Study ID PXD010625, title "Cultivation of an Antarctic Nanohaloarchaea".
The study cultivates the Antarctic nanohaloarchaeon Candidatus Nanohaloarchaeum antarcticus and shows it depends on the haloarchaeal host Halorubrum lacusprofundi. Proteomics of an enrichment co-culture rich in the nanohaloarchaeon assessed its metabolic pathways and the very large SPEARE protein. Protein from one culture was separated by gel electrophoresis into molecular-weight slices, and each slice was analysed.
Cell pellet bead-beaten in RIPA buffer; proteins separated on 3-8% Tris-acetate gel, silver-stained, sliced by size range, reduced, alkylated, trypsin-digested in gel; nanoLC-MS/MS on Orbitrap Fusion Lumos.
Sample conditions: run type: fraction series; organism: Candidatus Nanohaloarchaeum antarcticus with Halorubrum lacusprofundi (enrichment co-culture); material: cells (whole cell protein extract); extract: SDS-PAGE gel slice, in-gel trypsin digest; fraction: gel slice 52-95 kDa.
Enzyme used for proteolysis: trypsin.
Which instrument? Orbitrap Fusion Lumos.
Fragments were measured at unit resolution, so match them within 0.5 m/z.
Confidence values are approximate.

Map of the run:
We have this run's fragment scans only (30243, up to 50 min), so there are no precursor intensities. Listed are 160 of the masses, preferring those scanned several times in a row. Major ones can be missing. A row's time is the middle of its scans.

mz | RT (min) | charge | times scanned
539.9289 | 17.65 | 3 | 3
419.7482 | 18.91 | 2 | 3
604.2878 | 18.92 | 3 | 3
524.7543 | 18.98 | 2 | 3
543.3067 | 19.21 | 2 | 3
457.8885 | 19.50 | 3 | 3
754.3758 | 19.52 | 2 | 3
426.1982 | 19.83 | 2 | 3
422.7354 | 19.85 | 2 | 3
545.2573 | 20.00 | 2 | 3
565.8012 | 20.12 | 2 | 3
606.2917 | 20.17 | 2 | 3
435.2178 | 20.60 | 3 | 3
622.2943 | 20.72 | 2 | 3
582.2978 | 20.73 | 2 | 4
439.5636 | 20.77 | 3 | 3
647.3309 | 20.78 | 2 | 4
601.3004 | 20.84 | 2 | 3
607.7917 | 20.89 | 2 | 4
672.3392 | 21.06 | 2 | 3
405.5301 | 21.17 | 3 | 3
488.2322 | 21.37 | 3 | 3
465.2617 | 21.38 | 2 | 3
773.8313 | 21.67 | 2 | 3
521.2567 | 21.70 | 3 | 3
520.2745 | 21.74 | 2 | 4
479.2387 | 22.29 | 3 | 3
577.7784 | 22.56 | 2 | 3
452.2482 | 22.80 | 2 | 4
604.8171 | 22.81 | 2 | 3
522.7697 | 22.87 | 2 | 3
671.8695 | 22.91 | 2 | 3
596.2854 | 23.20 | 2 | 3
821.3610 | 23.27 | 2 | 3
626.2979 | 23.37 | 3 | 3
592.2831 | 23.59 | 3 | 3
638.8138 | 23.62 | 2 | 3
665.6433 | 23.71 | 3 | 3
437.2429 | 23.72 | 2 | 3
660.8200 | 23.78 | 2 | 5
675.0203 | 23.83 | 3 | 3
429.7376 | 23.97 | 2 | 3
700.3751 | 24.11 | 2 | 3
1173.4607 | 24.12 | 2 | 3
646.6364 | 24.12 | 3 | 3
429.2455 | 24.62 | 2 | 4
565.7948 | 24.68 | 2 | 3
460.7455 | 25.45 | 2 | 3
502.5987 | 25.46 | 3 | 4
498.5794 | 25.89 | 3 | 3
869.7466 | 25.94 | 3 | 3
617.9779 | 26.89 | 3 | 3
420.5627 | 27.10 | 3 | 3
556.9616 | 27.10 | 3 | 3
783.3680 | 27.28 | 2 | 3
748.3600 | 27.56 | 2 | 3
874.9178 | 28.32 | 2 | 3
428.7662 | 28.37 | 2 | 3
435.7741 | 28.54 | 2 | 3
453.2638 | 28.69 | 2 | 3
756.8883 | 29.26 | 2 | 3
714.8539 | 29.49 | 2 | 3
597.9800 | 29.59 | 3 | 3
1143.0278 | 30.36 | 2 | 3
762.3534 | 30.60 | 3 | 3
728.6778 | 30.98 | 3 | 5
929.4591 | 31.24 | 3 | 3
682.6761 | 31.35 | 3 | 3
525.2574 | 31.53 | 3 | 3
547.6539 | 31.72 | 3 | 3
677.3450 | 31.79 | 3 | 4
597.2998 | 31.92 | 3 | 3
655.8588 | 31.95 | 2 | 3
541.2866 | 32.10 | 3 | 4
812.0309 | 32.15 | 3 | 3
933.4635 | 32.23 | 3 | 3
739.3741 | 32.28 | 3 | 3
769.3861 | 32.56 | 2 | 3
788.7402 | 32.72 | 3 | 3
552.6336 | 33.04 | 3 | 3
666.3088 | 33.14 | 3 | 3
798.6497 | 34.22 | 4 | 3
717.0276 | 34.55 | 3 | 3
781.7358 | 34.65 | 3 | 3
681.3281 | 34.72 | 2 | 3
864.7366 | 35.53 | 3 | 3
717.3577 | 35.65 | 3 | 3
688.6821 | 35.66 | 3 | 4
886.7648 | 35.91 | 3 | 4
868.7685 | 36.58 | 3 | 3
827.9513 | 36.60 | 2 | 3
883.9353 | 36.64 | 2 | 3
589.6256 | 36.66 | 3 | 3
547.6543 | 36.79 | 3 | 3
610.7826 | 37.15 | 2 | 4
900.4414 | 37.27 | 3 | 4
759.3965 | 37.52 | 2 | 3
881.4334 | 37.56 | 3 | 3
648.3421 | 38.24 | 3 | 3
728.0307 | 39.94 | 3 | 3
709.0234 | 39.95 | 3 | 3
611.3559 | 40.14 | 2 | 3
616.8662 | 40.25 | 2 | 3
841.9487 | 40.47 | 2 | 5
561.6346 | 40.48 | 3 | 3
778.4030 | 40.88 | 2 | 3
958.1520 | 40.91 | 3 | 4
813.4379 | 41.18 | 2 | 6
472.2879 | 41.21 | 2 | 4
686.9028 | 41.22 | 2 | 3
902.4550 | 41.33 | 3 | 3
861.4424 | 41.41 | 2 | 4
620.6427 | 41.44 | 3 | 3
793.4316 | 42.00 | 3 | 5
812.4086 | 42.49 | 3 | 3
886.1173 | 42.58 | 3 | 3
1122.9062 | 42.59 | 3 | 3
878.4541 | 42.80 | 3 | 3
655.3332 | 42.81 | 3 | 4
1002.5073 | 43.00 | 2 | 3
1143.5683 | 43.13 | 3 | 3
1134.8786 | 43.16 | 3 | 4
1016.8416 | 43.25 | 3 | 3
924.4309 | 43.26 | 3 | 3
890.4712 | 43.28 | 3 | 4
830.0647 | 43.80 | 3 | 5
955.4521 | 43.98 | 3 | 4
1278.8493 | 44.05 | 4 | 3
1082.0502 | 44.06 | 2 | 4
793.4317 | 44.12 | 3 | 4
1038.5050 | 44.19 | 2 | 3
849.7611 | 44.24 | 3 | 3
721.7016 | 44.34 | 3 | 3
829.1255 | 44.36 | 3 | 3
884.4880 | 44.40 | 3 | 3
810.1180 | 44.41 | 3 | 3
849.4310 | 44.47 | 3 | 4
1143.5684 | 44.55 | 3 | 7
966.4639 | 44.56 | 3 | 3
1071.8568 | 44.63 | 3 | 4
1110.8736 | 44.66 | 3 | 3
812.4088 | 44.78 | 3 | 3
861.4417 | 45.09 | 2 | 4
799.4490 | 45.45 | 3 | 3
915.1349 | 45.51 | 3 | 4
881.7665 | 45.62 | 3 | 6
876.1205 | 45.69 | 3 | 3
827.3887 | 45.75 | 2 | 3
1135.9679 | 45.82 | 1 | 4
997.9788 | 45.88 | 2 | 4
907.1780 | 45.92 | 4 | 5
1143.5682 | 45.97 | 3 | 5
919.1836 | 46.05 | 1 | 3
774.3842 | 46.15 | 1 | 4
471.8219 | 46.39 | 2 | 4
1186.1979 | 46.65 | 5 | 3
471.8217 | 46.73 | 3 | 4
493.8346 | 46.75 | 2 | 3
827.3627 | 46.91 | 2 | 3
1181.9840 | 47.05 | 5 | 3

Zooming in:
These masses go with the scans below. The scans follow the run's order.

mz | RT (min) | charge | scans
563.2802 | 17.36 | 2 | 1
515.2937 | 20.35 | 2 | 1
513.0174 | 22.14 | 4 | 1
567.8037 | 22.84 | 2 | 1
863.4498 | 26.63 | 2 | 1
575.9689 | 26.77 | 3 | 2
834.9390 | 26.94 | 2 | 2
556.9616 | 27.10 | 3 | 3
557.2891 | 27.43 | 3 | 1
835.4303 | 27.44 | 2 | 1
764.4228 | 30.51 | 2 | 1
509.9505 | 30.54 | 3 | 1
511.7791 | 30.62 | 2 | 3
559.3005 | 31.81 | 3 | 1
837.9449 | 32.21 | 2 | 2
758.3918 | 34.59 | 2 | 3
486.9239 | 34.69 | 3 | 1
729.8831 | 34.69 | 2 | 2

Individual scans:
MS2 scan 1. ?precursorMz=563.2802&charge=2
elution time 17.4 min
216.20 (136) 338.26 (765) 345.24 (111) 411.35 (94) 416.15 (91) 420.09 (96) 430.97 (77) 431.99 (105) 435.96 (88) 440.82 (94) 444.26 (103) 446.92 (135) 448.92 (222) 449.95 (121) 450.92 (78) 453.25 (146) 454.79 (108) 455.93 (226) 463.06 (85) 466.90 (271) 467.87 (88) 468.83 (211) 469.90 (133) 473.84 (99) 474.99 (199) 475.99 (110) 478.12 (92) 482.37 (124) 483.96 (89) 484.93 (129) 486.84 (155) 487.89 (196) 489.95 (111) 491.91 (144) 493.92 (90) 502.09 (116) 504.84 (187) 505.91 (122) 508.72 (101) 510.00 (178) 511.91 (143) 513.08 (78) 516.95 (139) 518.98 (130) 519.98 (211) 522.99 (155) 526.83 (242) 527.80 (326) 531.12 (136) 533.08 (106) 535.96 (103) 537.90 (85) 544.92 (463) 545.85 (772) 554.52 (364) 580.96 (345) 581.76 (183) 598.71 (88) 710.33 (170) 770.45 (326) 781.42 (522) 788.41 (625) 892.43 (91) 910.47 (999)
Putative IDs:
  SKEAEKDYR | 99%
Assigned peaks:
338.26  y2
453.25  y3
710.33  y5
781.42  y6
910.47  y7
455.93  y7++
519.98  y8++
216.20  b2
345.24  b3
416.15  b4
788.41  b7
892.43  y7-H2O
770.45  b7-H2O
554.52  p-H2O++

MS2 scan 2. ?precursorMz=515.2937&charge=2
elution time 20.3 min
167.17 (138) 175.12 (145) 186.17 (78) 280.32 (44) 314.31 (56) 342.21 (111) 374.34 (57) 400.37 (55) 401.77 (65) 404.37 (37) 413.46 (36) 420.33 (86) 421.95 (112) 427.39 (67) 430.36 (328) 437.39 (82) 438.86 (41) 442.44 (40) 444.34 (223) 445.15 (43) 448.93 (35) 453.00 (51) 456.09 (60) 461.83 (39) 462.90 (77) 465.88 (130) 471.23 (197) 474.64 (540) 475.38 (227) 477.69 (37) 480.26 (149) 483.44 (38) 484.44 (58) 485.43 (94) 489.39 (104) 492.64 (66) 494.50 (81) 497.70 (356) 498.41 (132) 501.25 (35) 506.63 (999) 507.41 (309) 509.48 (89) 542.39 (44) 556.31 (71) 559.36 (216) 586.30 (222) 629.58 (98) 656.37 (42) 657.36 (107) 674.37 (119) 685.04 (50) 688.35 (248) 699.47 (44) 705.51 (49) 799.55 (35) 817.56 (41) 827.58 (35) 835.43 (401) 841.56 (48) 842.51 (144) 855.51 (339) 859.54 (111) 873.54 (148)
Putative IDs:
  GIGKDDIRR | 50%
  GLGKDDIRR | 50%
Assigned peaks under the best match:
175.12  y1
444.34  y3
559.36  y4
280.32  y4++
674.37  y5
401.77  y6++
859.54  y7
430.36  y7++
471.23  b5
586.30  b6
699.47  b7
855.51  b8
314.31  y2-NH3
427.39  y3-NH3
542.39  y4-NH3
656.37  y5-H2O
657.36  y5-NH3
841.56  y7-H2O
842.51  y7-NH3
506.63  p-H2O++
445.15  y3 13C

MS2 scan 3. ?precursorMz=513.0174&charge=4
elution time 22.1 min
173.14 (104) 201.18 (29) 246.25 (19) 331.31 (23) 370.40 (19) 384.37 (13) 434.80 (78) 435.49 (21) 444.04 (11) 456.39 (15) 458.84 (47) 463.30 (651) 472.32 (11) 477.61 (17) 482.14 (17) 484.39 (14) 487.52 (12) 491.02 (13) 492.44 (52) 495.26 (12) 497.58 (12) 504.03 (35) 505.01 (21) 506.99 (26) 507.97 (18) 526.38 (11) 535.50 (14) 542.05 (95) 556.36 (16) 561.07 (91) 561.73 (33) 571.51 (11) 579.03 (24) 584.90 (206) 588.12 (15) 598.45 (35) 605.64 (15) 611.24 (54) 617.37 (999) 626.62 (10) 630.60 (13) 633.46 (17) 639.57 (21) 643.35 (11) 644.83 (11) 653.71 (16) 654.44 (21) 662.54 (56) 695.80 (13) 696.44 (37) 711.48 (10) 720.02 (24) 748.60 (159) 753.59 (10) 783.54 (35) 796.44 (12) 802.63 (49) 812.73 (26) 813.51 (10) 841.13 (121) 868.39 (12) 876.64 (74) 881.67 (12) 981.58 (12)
Putative IDs:
  TVPAGKGDQIVDAHREEAR | 99%
Assigned peaks:
504.03  y4
434.80  y7++
492.44  y8++
598.45  y10++
662.54  y11++
720.02  y12++
748.60  y13++
841.13  y15++
561.07  y15+++
876.64  y16++
584.90  y16+++
617.37  y17+++
201.18  b2
611.24  b7
173.14  a2
542.05  y9++ or y14+++

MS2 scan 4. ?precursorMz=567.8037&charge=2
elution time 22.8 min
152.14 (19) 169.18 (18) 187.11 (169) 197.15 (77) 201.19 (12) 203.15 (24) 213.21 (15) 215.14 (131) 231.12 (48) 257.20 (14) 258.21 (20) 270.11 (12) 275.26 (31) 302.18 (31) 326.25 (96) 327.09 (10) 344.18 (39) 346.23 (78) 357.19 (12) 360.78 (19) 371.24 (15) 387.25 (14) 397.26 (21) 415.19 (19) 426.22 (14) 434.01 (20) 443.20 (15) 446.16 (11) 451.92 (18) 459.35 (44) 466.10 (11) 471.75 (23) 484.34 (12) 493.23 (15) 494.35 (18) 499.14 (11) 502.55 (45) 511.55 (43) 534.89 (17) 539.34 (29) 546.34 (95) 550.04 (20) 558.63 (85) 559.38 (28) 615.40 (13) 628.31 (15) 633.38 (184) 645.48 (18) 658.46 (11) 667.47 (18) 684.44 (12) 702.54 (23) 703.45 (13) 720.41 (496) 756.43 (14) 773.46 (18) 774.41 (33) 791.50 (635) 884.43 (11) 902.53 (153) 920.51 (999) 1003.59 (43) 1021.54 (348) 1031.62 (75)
Putative IDs:
  LTEASSSLAQK | 99%
Assigned peaks:
275.26  y2
346.23  y3
459.35  y4
546.34  y5
633.38  y6
720.41  y7
791.50  y8
920.51  y9
1021.54  y10
511.55  y10++
215.14  b2
344.18  b3
258.21  y2-NH3
702.54  y7-H2O
774.41  y8-NH3
902.53  y9-H2O
1003.59  y10-H2O
197.15  b2-H2O
326.25  b3-H2O
397.26  b4-H2O
187.11  a2
558.63  p-H2O++

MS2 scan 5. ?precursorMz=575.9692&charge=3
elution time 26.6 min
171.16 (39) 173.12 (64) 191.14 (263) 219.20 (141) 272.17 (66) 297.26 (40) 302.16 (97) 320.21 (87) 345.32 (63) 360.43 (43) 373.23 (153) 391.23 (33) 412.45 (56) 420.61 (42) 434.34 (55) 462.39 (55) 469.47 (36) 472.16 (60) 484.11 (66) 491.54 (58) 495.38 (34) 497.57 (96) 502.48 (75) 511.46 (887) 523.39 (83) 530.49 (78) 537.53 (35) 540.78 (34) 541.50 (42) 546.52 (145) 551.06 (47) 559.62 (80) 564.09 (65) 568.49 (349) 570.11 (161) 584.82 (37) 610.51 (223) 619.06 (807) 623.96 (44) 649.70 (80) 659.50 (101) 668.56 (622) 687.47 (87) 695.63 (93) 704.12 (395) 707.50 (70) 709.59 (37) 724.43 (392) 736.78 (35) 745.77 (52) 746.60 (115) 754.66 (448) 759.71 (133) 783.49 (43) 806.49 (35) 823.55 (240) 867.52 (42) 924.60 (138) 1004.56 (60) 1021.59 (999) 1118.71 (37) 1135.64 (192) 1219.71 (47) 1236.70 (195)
Putative IDs:
  AFTAVTNPTVNSYK[+57.0215]R | 70%
Assigned peaks:
360.43  y2
523.39  y3
724.43  y5
823.55  y6
412.45  y6++
924.60  y7
1021.59  y8
511.46  y8++
1135.64  y9
568.49  y9++
1236.70  y10
619.06  y10++
668.56  y11++
704.12  y12++
754.66  y13++
219.20  b2
320.21  b3
391.23  b4
707.50  y5-NH3
806.49  y6-NH3
1004.56  y8-NH3
1219.71  y10-NH3
659.50  y11-H2O++
302.16  b3-H2O
373.23  b4-H2O
687.47  b7-H2O
191.14  a2
610.51  y4 or y10-NH3++
570.11  p-H2O+++

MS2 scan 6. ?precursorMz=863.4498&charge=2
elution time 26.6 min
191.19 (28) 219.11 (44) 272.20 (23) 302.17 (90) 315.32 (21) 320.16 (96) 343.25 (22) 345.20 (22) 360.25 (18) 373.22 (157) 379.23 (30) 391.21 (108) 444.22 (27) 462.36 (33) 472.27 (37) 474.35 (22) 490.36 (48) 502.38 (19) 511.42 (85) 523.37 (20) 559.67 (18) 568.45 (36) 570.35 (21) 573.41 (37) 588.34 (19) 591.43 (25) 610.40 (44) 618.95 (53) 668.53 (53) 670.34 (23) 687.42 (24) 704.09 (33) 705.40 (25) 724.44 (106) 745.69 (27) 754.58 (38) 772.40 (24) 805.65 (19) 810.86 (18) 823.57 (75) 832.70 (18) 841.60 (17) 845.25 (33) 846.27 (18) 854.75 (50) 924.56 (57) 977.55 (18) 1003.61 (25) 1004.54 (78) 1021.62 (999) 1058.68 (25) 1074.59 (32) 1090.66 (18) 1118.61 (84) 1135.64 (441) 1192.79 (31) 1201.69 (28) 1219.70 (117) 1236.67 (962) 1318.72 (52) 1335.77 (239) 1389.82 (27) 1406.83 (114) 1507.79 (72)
Putative IDs:
  AFTAVTNPTVNSYK[+57.0215]R | 75%
Assigned peaks:
360.25  y2
523.37  y3
610.40  y4
724.44  y5
823.57  y6
924.56  y7
1021.62  y8
511.42  y8++
1135.64  y9
568.45  y9++
1236.67  y10
618.95  y10++
1335.77  y11
668.53  y11++
1406.83  y12
704.09  y12++
1507.79  y13
754.58  y13++
219.11  b2
320.16  b3
391.21  b4
490.36  b5
591.43  b6
705.40  b7
343.25  y2-NH3
1003.61  y8-H2O
1004.54  y8-NH3
1118.61  y9-NH3
1219.70  y10-NH3
1318.72  y11-NH3
1389.82  y12-NH3
302.17  b3-H2O
373.22  b4-H2O
472.27  b5-H2O
573.41  b6-H2O
687.42  b7-H2O
191.19  a2
462.36  a5

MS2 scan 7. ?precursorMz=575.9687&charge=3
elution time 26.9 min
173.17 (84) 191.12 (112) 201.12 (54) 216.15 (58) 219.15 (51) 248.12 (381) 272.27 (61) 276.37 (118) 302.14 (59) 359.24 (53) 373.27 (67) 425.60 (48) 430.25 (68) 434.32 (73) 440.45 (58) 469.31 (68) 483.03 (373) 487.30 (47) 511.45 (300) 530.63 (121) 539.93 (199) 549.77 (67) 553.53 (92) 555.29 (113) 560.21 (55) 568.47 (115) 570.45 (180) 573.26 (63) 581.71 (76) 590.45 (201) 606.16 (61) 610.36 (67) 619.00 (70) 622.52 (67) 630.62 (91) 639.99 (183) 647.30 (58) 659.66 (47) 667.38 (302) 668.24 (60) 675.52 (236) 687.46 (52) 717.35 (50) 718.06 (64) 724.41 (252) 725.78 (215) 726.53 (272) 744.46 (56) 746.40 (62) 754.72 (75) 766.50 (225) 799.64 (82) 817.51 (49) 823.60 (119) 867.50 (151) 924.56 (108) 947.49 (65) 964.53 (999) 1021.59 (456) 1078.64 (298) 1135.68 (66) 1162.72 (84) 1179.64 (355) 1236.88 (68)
Putative IDs: unknown

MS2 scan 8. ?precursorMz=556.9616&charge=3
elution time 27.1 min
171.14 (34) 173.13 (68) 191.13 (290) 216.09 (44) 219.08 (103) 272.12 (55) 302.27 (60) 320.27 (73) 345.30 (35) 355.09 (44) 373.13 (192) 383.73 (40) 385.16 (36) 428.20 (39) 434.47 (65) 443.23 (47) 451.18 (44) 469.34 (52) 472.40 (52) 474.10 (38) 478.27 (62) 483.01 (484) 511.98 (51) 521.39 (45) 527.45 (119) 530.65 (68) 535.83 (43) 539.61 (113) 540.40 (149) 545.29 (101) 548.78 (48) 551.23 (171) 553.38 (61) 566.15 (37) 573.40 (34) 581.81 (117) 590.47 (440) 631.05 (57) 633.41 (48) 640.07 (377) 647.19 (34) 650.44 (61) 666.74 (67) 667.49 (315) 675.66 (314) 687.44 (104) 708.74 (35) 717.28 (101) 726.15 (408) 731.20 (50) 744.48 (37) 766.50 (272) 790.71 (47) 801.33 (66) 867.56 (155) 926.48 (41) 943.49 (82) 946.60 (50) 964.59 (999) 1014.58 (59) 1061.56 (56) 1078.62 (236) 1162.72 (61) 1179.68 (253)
Putative IDs:
  AFTAVTNPTVNSYKR | 99%
Assigned peaks:
553.38  y4
667.49  y5
766.50  y6
383.73  y6++
867.56  y7
434.47  y7++
964.59  y8
483.01  y8++
1078.62  y9
539.61  y9++
1179.68  y10
590.47  y10++
640.07  y11++
675.66  y12++
726.15  y13++
219.08  b2
320.27  b3
650.44  y5-NH3
946.60  y8-H2O
1061.56  y9-NH3
302.27  b3-H2O
472.40  b5-H2O
573.40  b6-H2O
687.44  b7-H2O
191.13  a2
551.23  p-H2O+++

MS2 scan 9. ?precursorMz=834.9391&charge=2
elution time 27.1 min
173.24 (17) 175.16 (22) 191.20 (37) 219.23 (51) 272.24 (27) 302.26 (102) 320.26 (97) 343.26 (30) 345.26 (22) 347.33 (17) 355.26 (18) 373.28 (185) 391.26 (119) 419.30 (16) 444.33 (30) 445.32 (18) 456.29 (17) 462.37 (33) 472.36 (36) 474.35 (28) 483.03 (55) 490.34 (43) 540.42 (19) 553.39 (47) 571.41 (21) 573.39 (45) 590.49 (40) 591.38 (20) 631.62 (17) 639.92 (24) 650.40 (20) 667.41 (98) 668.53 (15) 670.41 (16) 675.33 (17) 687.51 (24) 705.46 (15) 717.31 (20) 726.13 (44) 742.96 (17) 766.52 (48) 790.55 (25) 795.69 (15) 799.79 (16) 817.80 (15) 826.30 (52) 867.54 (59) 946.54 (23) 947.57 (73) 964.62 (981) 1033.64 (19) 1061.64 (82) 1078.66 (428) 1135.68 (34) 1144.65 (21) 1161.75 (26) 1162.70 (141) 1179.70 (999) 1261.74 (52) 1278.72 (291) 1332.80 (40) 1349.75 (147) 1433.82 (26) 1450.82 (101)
The same neutral mass as scan 8, in a different charge state and at about the same time. Shared peaks include that scan's y7, y8, y8++, y9, y10, y10++, y11++ and y13++.
Putative IDs:
  AFTAVTNPTVNSYKR | 99%
Assigned peaks:
175.16  y1
553.39  y4
667.41  y5
766.52  y6
867.54  y7
964.62  y8
483.03  y8++
1078.66  y9
1179.70  y10
590.49  y10++
1278.72  y11
639.92  y11++
1349.75  y12
1450.82  y13
726.13  y13++
219.23  b2
320.26  b3
391.26  b4
490.34  b5
705.46  b7
946.54  y8-H2O
947.57  y8-NH3
1061.64  y9-NH3
1161.75  y10-H2O
1162.70  y10-NH3
1261.74  y11-NH3
1332.80  y12-NH3
1433.82  y13-NH3
790.55  y14-H2O++
302.26  b3-H2O
373.28  b4-H2O
472.36  b5-H2O
573.39  b6-H2O
687.51  b7-H2O
191.20  a2
462.37  a5
668.53  y5 13C

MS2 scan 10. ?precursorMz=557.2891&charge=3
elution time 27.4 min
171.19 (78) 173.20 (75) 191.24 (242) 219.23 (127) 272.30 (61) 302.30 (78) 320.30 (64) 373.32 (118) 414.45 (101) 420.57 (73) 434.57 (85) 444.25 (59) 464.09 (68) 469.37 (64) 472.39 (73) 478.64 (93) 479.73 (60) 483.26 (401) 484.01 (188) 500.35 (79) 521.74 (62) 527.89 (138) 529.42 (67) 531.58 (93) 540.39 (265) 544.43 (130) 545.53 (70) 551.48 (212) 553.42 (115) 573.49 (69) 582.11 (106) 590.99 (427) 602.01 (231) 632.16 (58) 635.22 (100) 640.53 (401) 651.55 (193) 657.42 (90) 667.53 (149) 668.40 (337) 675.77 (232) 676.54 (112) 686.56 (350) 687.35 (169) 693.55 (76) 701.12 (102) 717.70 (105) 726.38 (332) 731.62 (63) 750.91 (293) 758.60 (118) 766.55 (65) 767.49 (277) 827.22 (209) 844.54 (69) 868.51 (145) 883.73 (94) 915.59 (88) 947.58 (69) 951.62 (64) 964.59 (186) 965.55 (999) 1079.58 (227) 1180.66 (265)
Compared with scan 9, the neutral mass is about 0.98 Da heavier. Recurring here: scan 9's b2, b3, y4, y8++, y10++ and y13++.
Putative IDs:
  AFTAVTNPTVN[+0.9840]SYKR | 95%
Assigned peaks:
553.42  y4
668.40  y5
767.49  y6
868.51  y7
965.55  y8
483.26  y8++
1079.58  y9
540.39  y9++
1180.66  y10
590.99  y10++
640.53  y11++
726.38  y13++
219.23  b2
320.30  b3
947.58  y8-H2O
302.30  b3-H2O
373.32  b4-H2O
472.39  b5-H2O
573.49  b6-H2O
191.24  a2
551.48  p-H2O+++

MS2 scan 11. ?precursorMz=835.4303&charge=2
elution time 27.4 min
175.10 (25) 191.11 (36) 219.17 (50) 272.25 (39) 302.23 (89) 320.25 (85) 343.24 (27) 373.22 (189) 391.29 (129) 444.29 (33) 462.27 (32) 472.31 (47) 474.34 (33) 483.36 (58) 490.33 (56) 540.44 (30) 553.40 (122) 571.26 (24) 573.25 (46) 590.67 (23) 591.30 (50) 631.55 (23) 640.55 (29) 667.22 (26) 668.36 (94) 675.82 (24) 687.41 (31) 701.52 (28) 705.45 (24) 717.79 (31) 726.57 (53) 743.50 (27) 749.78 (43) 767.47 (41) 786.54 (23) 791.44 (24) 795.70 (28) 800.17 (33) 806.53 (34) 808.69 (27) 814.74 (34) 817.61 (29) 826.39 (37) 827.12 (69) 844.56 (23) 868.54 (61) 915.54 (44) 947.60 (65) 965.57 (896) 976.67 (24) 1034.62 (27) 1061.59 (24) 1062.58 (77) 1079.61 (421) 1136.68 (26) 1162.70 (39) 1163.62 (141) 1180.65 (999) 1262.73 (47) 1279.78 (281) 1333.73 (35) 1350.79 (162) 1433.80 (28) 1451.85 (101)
Same neutral mass as scan 10, in a different charge state and at about the same time. Recurring here: scan 10's y7, y8, y8++, y9, y9++, y10, y11++ and y13++.
Putative IDs:
  AFTAVTNPTVN[+0.9840]SYKR | 98%
Assigned peaks:
175.10  y1
553.40  y4
668.36  y5
767.47  y6
868.54  y7
965.57  y8
483.36  y8++
1079.61  y9
540.44  y9++
1180.65  y10
1279.78  y11
640.55  y11++
1350.79  y12
1451.85  y13
726.57  y13++
800.17  y14++
219.17  b2
320.25  b3
391.29  b4
490.33  b5
591.30  b6
705.45  b7
947.60  y8-H2O
1061.59  y9-H2O
1062.58  y9-NH3
1162.70  y10-H2O
1163.62  y10-NH3
1262.73  y11-NH3
1333.73  y12-NH3
1433.80  y13-H2O
302.23  b3-H2O
373.22  b4-H2O
472.31  b5-H2O
687.41  b7-H2O
191.11  a2
462.27  a5

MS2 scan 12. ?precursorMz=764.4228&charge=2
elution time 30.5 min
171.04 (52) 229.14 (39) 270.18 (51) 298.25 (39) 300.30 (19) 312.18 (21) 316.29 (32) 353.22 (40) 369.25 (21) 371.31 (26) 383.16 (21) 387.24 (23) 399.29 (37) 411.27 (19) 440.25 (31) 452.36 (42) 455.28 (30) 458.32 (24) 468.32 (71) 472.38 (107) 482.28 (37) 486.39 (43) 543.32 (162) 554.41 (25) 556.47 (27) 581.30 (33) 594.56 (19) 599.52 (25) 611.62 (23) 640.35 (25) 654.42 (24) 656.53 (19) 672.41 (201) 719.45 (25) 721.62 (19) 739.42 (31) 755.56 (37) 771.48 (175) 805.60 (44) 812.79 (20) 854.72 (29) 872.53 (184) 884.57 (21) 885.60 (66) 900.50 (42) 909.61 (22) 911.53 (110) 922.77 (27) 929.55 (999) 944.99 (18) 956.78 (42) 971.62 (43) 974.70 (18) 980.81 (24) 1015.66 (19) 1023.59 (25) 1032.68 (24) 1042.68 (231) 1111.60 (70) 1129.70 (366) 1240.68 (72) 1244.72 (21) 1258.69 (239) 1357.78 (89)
Putative IDs:
  AVVESIGTVEAPVTR | 99%
Assigned peaks:
472.38  y4
543.32  y5
672.41  y6
771.48  y7
872.53  y8
929.55  y9
1042.68  y10
1129.70  y11
1258.69  y12
1357.78  y13
171.04  b2
270.18  b3
399.29  b4
486.39  b5
599.52  b6
455.28  y4-NH3
654.42  y6-H2O
911.53  y9-H2O
1111.60  y11-H2O
1240.68  y12-H2O
468.32  b5-H2O
581.30  b6-H2O
739.42  b8-H2O
371.31  a4
458.32  a5
755.56  p-H2O++

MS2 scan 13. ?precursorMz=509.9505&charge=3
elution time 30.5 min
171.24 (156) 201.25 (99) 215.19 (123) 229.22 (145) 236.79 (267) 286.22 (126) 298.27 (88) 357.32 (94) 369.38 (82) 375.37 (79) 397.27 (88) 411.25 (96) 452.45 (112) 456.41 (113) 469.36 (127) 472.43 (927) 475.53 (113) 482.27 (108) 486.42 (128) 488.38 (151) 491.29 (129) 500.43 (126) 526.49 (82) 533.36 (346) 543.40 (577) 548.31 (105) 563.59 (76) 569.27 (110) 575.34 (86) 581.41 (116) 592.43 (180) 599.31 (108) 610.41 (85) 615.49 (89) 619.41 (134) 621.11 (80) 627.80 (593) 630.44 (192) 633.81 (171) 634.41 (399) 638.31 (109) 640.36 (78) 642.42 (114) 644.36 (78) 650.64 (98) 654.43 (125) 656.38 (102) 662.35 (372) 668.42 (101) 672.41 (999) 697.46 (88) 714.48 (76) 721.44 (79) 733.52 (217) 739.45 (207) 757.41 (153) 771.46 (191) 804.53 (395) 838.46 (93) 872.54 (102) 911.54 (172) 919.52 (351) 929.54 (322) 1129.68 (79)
Same neutral mass as scan 12, in a different charge state and at about the same time. Recurring here: scan 12's b6, y4, y5, y6, y7, y8, y9 and y11.
Putative IDs:
  AVVESIGTVEAPVTR | 99%
Assigned peaks:
375.37  y3
472.43  y4
236.79  y4++
543.40  y5
672.41  y6
771.46  y7
872.54  y8
929.54  y9
1129.68  y11
171.24  b2
486.42  b5
599.31  b6
656.38  b7
757.41  b8
357.32  y3-H2O
654.43  y6-H2O
911.54  y9-H2O
456.41  y9-H2O++
581.41  b6-H2O
739.45  b8-H2O
668.42  b14-H2O++

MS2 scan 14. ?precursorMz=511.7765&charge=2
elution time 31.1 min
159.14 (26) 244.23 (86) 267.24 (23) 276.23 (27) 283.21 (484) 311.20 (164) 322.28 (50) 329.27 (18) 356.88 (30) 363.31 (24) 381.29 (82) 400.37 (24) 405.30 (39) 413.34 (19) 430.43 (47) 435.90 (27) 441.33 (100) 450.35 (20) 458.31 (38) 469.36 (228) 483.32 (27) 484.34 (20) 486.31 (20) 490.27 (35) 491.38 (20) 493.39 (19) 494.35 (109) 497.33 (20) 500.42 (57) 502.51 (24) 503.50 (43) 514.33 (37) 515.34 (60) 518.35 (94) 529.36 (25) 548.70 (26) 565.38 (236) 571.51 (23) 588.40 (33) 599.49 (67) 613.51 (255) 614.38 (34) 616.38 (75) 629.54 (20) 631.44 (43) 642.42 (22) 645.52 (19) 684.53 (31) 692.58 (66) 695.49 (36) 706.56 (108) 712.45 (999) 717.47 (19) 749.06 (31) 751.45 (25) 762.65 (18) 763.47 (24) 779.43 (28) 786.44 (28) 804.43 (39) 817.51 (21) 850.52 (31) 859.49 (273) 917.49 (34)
Putative IDs:
  YFFALHPK | 99%
Assigned peaks:
244.23  y2
381.29  y3
494.35  y4
565.38  y5
712.45  y6
859.49  y7
311.20  b2
458.31  b3
529.36  b4
642.42  b5
779.43  b6
363.31  y3-H2O
695.49  y6-NH3
283.21  a2
751.45  a6

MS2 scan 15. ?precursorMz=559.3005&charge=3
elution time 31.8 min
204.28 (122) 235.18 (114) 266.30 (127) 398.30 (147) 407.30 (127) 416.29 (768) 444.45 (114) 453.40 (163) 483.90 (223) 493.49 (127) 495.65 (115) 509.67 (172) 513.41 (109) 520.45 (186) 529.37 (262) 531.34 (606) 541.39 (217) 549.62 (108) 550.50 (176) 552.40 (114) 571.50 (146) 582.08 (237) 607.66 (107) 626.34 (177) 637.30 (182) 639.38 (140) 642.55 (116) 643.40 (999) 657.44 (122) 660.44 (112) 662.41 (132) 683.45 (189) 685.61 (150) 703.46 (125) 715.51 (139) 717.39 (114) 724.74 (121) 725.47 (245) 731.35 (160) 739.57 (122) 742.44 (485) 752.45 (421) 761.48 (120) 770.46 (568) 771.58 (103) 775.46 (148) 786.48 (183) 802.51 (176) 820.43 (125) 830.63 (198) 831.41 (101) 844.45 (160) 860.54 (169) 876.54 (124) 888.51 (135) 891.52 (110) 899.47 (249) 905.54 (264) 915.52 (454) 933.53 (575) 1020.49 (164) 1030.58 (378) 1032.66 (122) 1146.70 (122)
Putative IDs:
  LGHVIYSYVNLPDGK at M+1 | 99%
Assigned peaks:
416.29  y4
529.37  y5
643.40  y6
742.44  y7
905.54  y8
453.40  y8++
407.30  b4
520.45  b5
683.45  b6
770.46  b7
933.53  b8
1032.66  b9
1146.70  b10
398.30  y4-H2O
725.47  y7-NH3
888.51  y8-NH3
915.52  b8-H2O
204.28  y2 or b4++
752.45  b7-H2O or y13++
771.58  b7 13C

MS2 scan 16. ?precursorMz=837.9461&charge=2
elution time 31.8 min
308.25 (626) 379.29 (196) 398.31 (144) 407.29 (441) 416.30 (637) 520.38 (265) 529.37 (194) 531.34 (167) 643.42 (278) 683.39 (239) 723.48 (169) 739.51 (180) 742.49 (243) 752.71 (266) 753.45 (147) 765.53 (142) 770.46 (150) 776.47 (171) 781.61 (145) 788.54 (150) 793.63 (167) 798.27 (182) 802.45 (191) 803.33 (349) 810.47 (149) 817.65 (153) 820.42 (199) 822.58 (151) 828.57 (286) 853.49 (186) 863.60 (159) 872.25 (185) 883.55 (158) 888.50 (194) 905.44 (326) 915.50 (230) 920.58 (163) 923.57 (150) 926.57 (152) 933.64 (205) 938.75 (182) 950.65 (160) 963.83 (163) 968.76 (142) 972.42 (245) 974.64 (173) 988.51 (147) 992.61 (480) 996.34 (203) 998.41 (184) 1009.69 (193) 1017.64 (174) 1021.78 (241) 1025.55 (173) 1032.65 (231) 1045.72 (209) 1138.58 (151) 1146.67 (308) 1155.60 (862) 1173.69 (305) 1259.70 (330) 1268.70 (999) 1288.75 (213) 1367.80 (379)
Putative IDs:
  LGHVIYSYVNLPDGK | 99%
Assigned peaks:
416.30  y4
529.37  y5
643.42  y6
742.49  y7
905.44  y8
992.61  y9
1155.60  y10
1268.70  y11
1367.80  y12
781.61  y14++
308.25  b3
407.29  b4
520.38  b5
683.39  b6
770.46  b7
933.64  b8
1032.65  b9
1146.67  b10
1259.70  b11
398.31  y4-H2O
888.50  y8-NH3
1138.58  y10-NH3
915.50  b8-H2O
379.29  a4

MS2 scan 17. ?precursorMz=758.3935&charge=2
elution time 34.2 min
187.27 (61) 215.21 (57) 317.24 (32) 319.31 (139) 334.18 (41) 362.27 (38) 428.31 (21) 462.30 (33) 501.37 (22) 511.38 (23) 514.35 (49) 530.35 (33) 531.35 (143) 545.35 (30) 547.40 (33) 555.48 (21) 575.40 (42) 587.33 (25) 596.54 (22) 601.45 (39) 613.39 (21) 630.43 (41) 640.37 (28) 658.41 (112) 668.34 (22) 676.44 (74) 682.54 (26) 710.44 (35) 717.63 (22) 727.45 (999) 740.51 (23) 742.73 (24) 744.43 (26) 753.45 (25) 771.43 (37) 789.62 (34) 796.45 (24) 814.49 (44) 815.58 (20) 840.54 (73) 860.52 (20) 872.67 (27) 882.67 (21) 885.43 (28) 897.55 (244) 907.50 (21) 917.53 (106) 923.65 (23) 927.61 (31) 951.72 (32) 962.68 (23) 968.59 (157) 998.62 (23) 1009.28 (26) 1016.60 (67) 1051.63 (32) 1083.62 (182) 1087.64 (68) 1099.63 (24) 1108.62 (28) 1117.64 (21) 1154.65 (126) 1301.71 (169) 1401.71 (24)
Putative IDs:
  TIFADAGIPVPD[+57.0215]SR | 35%
Assigned peaks:
531.35  y4
630.43  y5
727.45  y6
840.54  y7
897.55  y8
968.59  y9
1083.62  y10
1154.65  y11
1301.71  y12
215.21  b2
362.27  b3
676.44  b7
789.62  b8
514.35  y4-NH3
613.39  y5-NH3
710.44  y6-NH3
530.35  b5-H2O
601.45  b6-H2O
658.41  b7-H2O
771.43  b8-H2O
187.27  a2

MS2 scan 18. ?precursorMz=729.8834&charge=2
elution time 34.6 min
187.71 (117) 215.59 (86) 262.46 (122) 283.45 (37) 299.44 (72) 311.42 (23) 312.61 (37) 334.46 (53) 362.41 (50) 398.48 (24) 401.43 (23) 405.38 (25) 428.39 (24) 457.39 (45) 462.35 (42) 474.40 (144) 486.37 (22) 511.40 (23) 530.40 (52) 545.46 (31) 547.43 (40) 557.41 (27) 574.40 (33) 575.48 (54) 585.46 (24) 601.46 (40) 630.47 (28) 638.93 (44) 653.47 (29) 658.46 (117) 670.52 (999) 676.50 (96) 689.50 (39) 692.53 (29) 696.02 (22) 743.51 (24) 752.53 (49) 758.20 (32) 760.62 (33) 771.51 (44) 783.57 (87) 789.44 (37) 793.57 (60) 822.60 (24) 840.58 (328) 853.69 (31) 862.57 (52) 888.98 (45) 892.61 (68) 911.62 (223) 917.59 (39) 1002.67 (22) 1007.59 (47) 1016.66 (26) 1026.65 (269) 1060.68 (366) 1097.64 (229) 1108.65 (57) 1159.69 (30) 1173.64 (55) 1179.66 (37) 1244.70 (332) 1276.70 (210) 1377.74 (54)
Putative IDs:
  TIFADAGIPVPDSR | 99%
Assigned peaks:
262.46  y2
474.40  y4
670.52  y6
783.57  y7
840.58  y8
911.62  y9
1026.65  y10
1097.64  y11
1244.70  y12
362.41  b3
676.50  b7
789.44  b8
457.39  y4-NH3
653.47  y6-NH3
822.60  y8-H2O
530.40  b5-H2O
601.46  b6-H2O
658.46  b7-H2O
771.51  b8-H2O
1179.66  b12-H2O
334.46  a3
405.38  a4

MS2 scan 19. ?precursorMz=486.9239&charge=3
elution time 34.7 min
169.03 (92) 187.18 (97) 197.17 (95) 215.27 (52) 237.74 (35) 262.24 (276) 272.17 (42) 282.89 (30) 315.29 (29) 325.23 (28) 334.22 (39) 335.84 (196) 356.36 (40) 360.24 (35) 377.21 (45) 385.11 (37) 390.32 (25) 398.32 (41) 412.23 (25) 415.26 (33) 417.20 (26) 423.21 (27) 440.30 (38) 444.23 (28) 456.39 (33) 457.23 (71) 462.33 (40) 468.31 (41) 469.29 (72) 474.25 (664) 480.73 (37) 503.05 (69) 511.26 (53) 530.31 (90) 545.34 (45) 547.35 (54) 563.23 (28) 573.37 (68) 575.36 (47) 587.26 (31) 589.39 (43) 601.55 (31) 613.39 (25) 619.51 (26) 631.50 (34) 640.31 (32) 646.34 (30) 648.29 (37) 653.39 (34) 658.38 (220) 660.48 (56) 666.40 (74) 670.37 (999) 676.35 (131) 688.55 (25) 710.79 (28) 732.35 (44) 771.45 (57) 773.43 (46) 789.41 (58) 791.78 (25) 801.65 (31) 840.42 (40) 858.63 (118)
The same neutral mass as scan 18, at another charge and at about the same time. The peaks in common include scan 18's b7, b8, y2, y4, y6 and y8.
Putative IDs:
  TIFADAGIPVPDSR | 99%
Assigned peaks:
262.24  y2
377.21  y3
474.25  y4
573.37  y5
670.37  y6
335.84  y6++
840.42  y8
676.35  b7
789.41  b8
457.23  y4-NH3
653.39  y6-NH3
197.17  b2-H2O
415.26  b4-H2O
530.31  b5-H2O
658.38  b7-H2O
771.45  b8-H2O
187.18  a2
334.22  a3

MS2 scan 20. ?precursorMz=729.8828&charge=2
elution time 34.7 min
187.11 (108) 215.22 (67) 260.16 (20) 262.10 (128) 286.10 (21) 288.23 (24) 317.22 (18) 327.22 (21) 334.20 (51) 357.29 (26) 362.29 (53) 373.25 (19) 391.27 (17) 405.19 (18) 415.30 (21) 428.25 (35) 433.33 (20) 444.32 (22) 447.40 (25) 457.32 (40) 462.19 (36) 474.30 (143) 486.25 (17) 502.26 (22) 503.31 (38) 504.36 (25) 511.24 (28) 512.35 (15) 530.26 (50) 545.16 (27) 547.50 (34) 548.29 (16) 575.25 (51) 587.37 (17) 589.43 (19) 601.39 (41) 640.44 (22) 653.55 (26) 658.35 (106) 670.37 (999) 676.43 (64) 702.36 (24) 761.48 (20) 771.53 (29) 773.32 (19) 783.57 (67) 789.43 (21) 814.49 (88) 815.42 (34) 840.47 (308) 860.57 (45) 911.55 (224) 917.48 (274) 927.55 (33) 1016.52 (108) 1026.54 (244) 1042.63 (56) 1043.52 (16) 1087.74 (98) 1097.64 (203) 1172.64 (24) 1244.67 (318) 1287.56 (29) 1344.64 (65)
Same neutral mass as scan 19, at another charge and at about the same time. The peaks in common include scan 19's b7, b8, y2, y4, y6 and y8.
Putative IDs:
  TIFADAGIPVPDSR | 99%
Assigned peaks:
262.10  y2
474.30  y4
670.37  y6
783.57  y7
840.47  y8
911.55  y9
1026.54  y10
1097.64  y11
1244.67  y12
215.22  b2
362.29  b3
433.33  b4
676.43  b7
789.43  b8
457.32  y4-NH3
415.30  b4-H2O
530.26  b5-H2O
601.39  b6-H2O
658.35  b7-H2O
771.53  b8-H2O
187.11  a2
334.20  a3

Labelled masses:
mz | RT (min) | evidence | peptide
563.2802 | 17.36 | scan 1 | SKEAEKDYR
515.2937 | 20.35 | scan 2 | GIGKDDIRR (I or L uncertain)
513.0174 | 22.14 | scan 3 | TVPAGKGDQIVDAHREEAR
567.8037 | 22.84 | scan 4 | LTEASSSLAQK
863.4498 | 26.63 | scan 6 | AFTAVTNPTVNSYK[+57.0215]R (uncertain)
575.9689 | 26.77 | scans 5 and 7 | AFTAVTNPTVNSYK[+57.0215]R (uncertain)
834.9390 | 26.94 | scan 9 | AFTAVTNPTVNSYKR
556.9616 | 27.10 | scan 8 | AFTAVTNPTVNSYKR
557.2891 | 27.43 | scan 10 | AFTAVTNPTVN[+0.9840]SYKR
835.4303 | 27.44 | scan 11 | AFTAVTNPTVN[+0.9840]SYKR
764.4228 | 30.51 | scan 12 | AVVESIGTVEAPVTR
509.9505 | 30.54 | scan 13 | AVVESIGTVEAPVTR
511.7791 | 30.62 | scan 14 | YFFALHPK
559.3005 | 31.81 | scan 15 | LGHVIYSYVNLPDGK at M+1
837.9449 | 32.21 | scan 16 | LGHVIYSYVNLPDGK
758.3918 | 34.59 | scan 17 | TIFADAGIPVPD[+57.0215]SR (only a guess)
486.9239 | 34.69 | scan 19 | TIFADAGIPVPDSR
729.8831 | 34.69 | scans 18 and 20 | TIFADAGIPVPDSR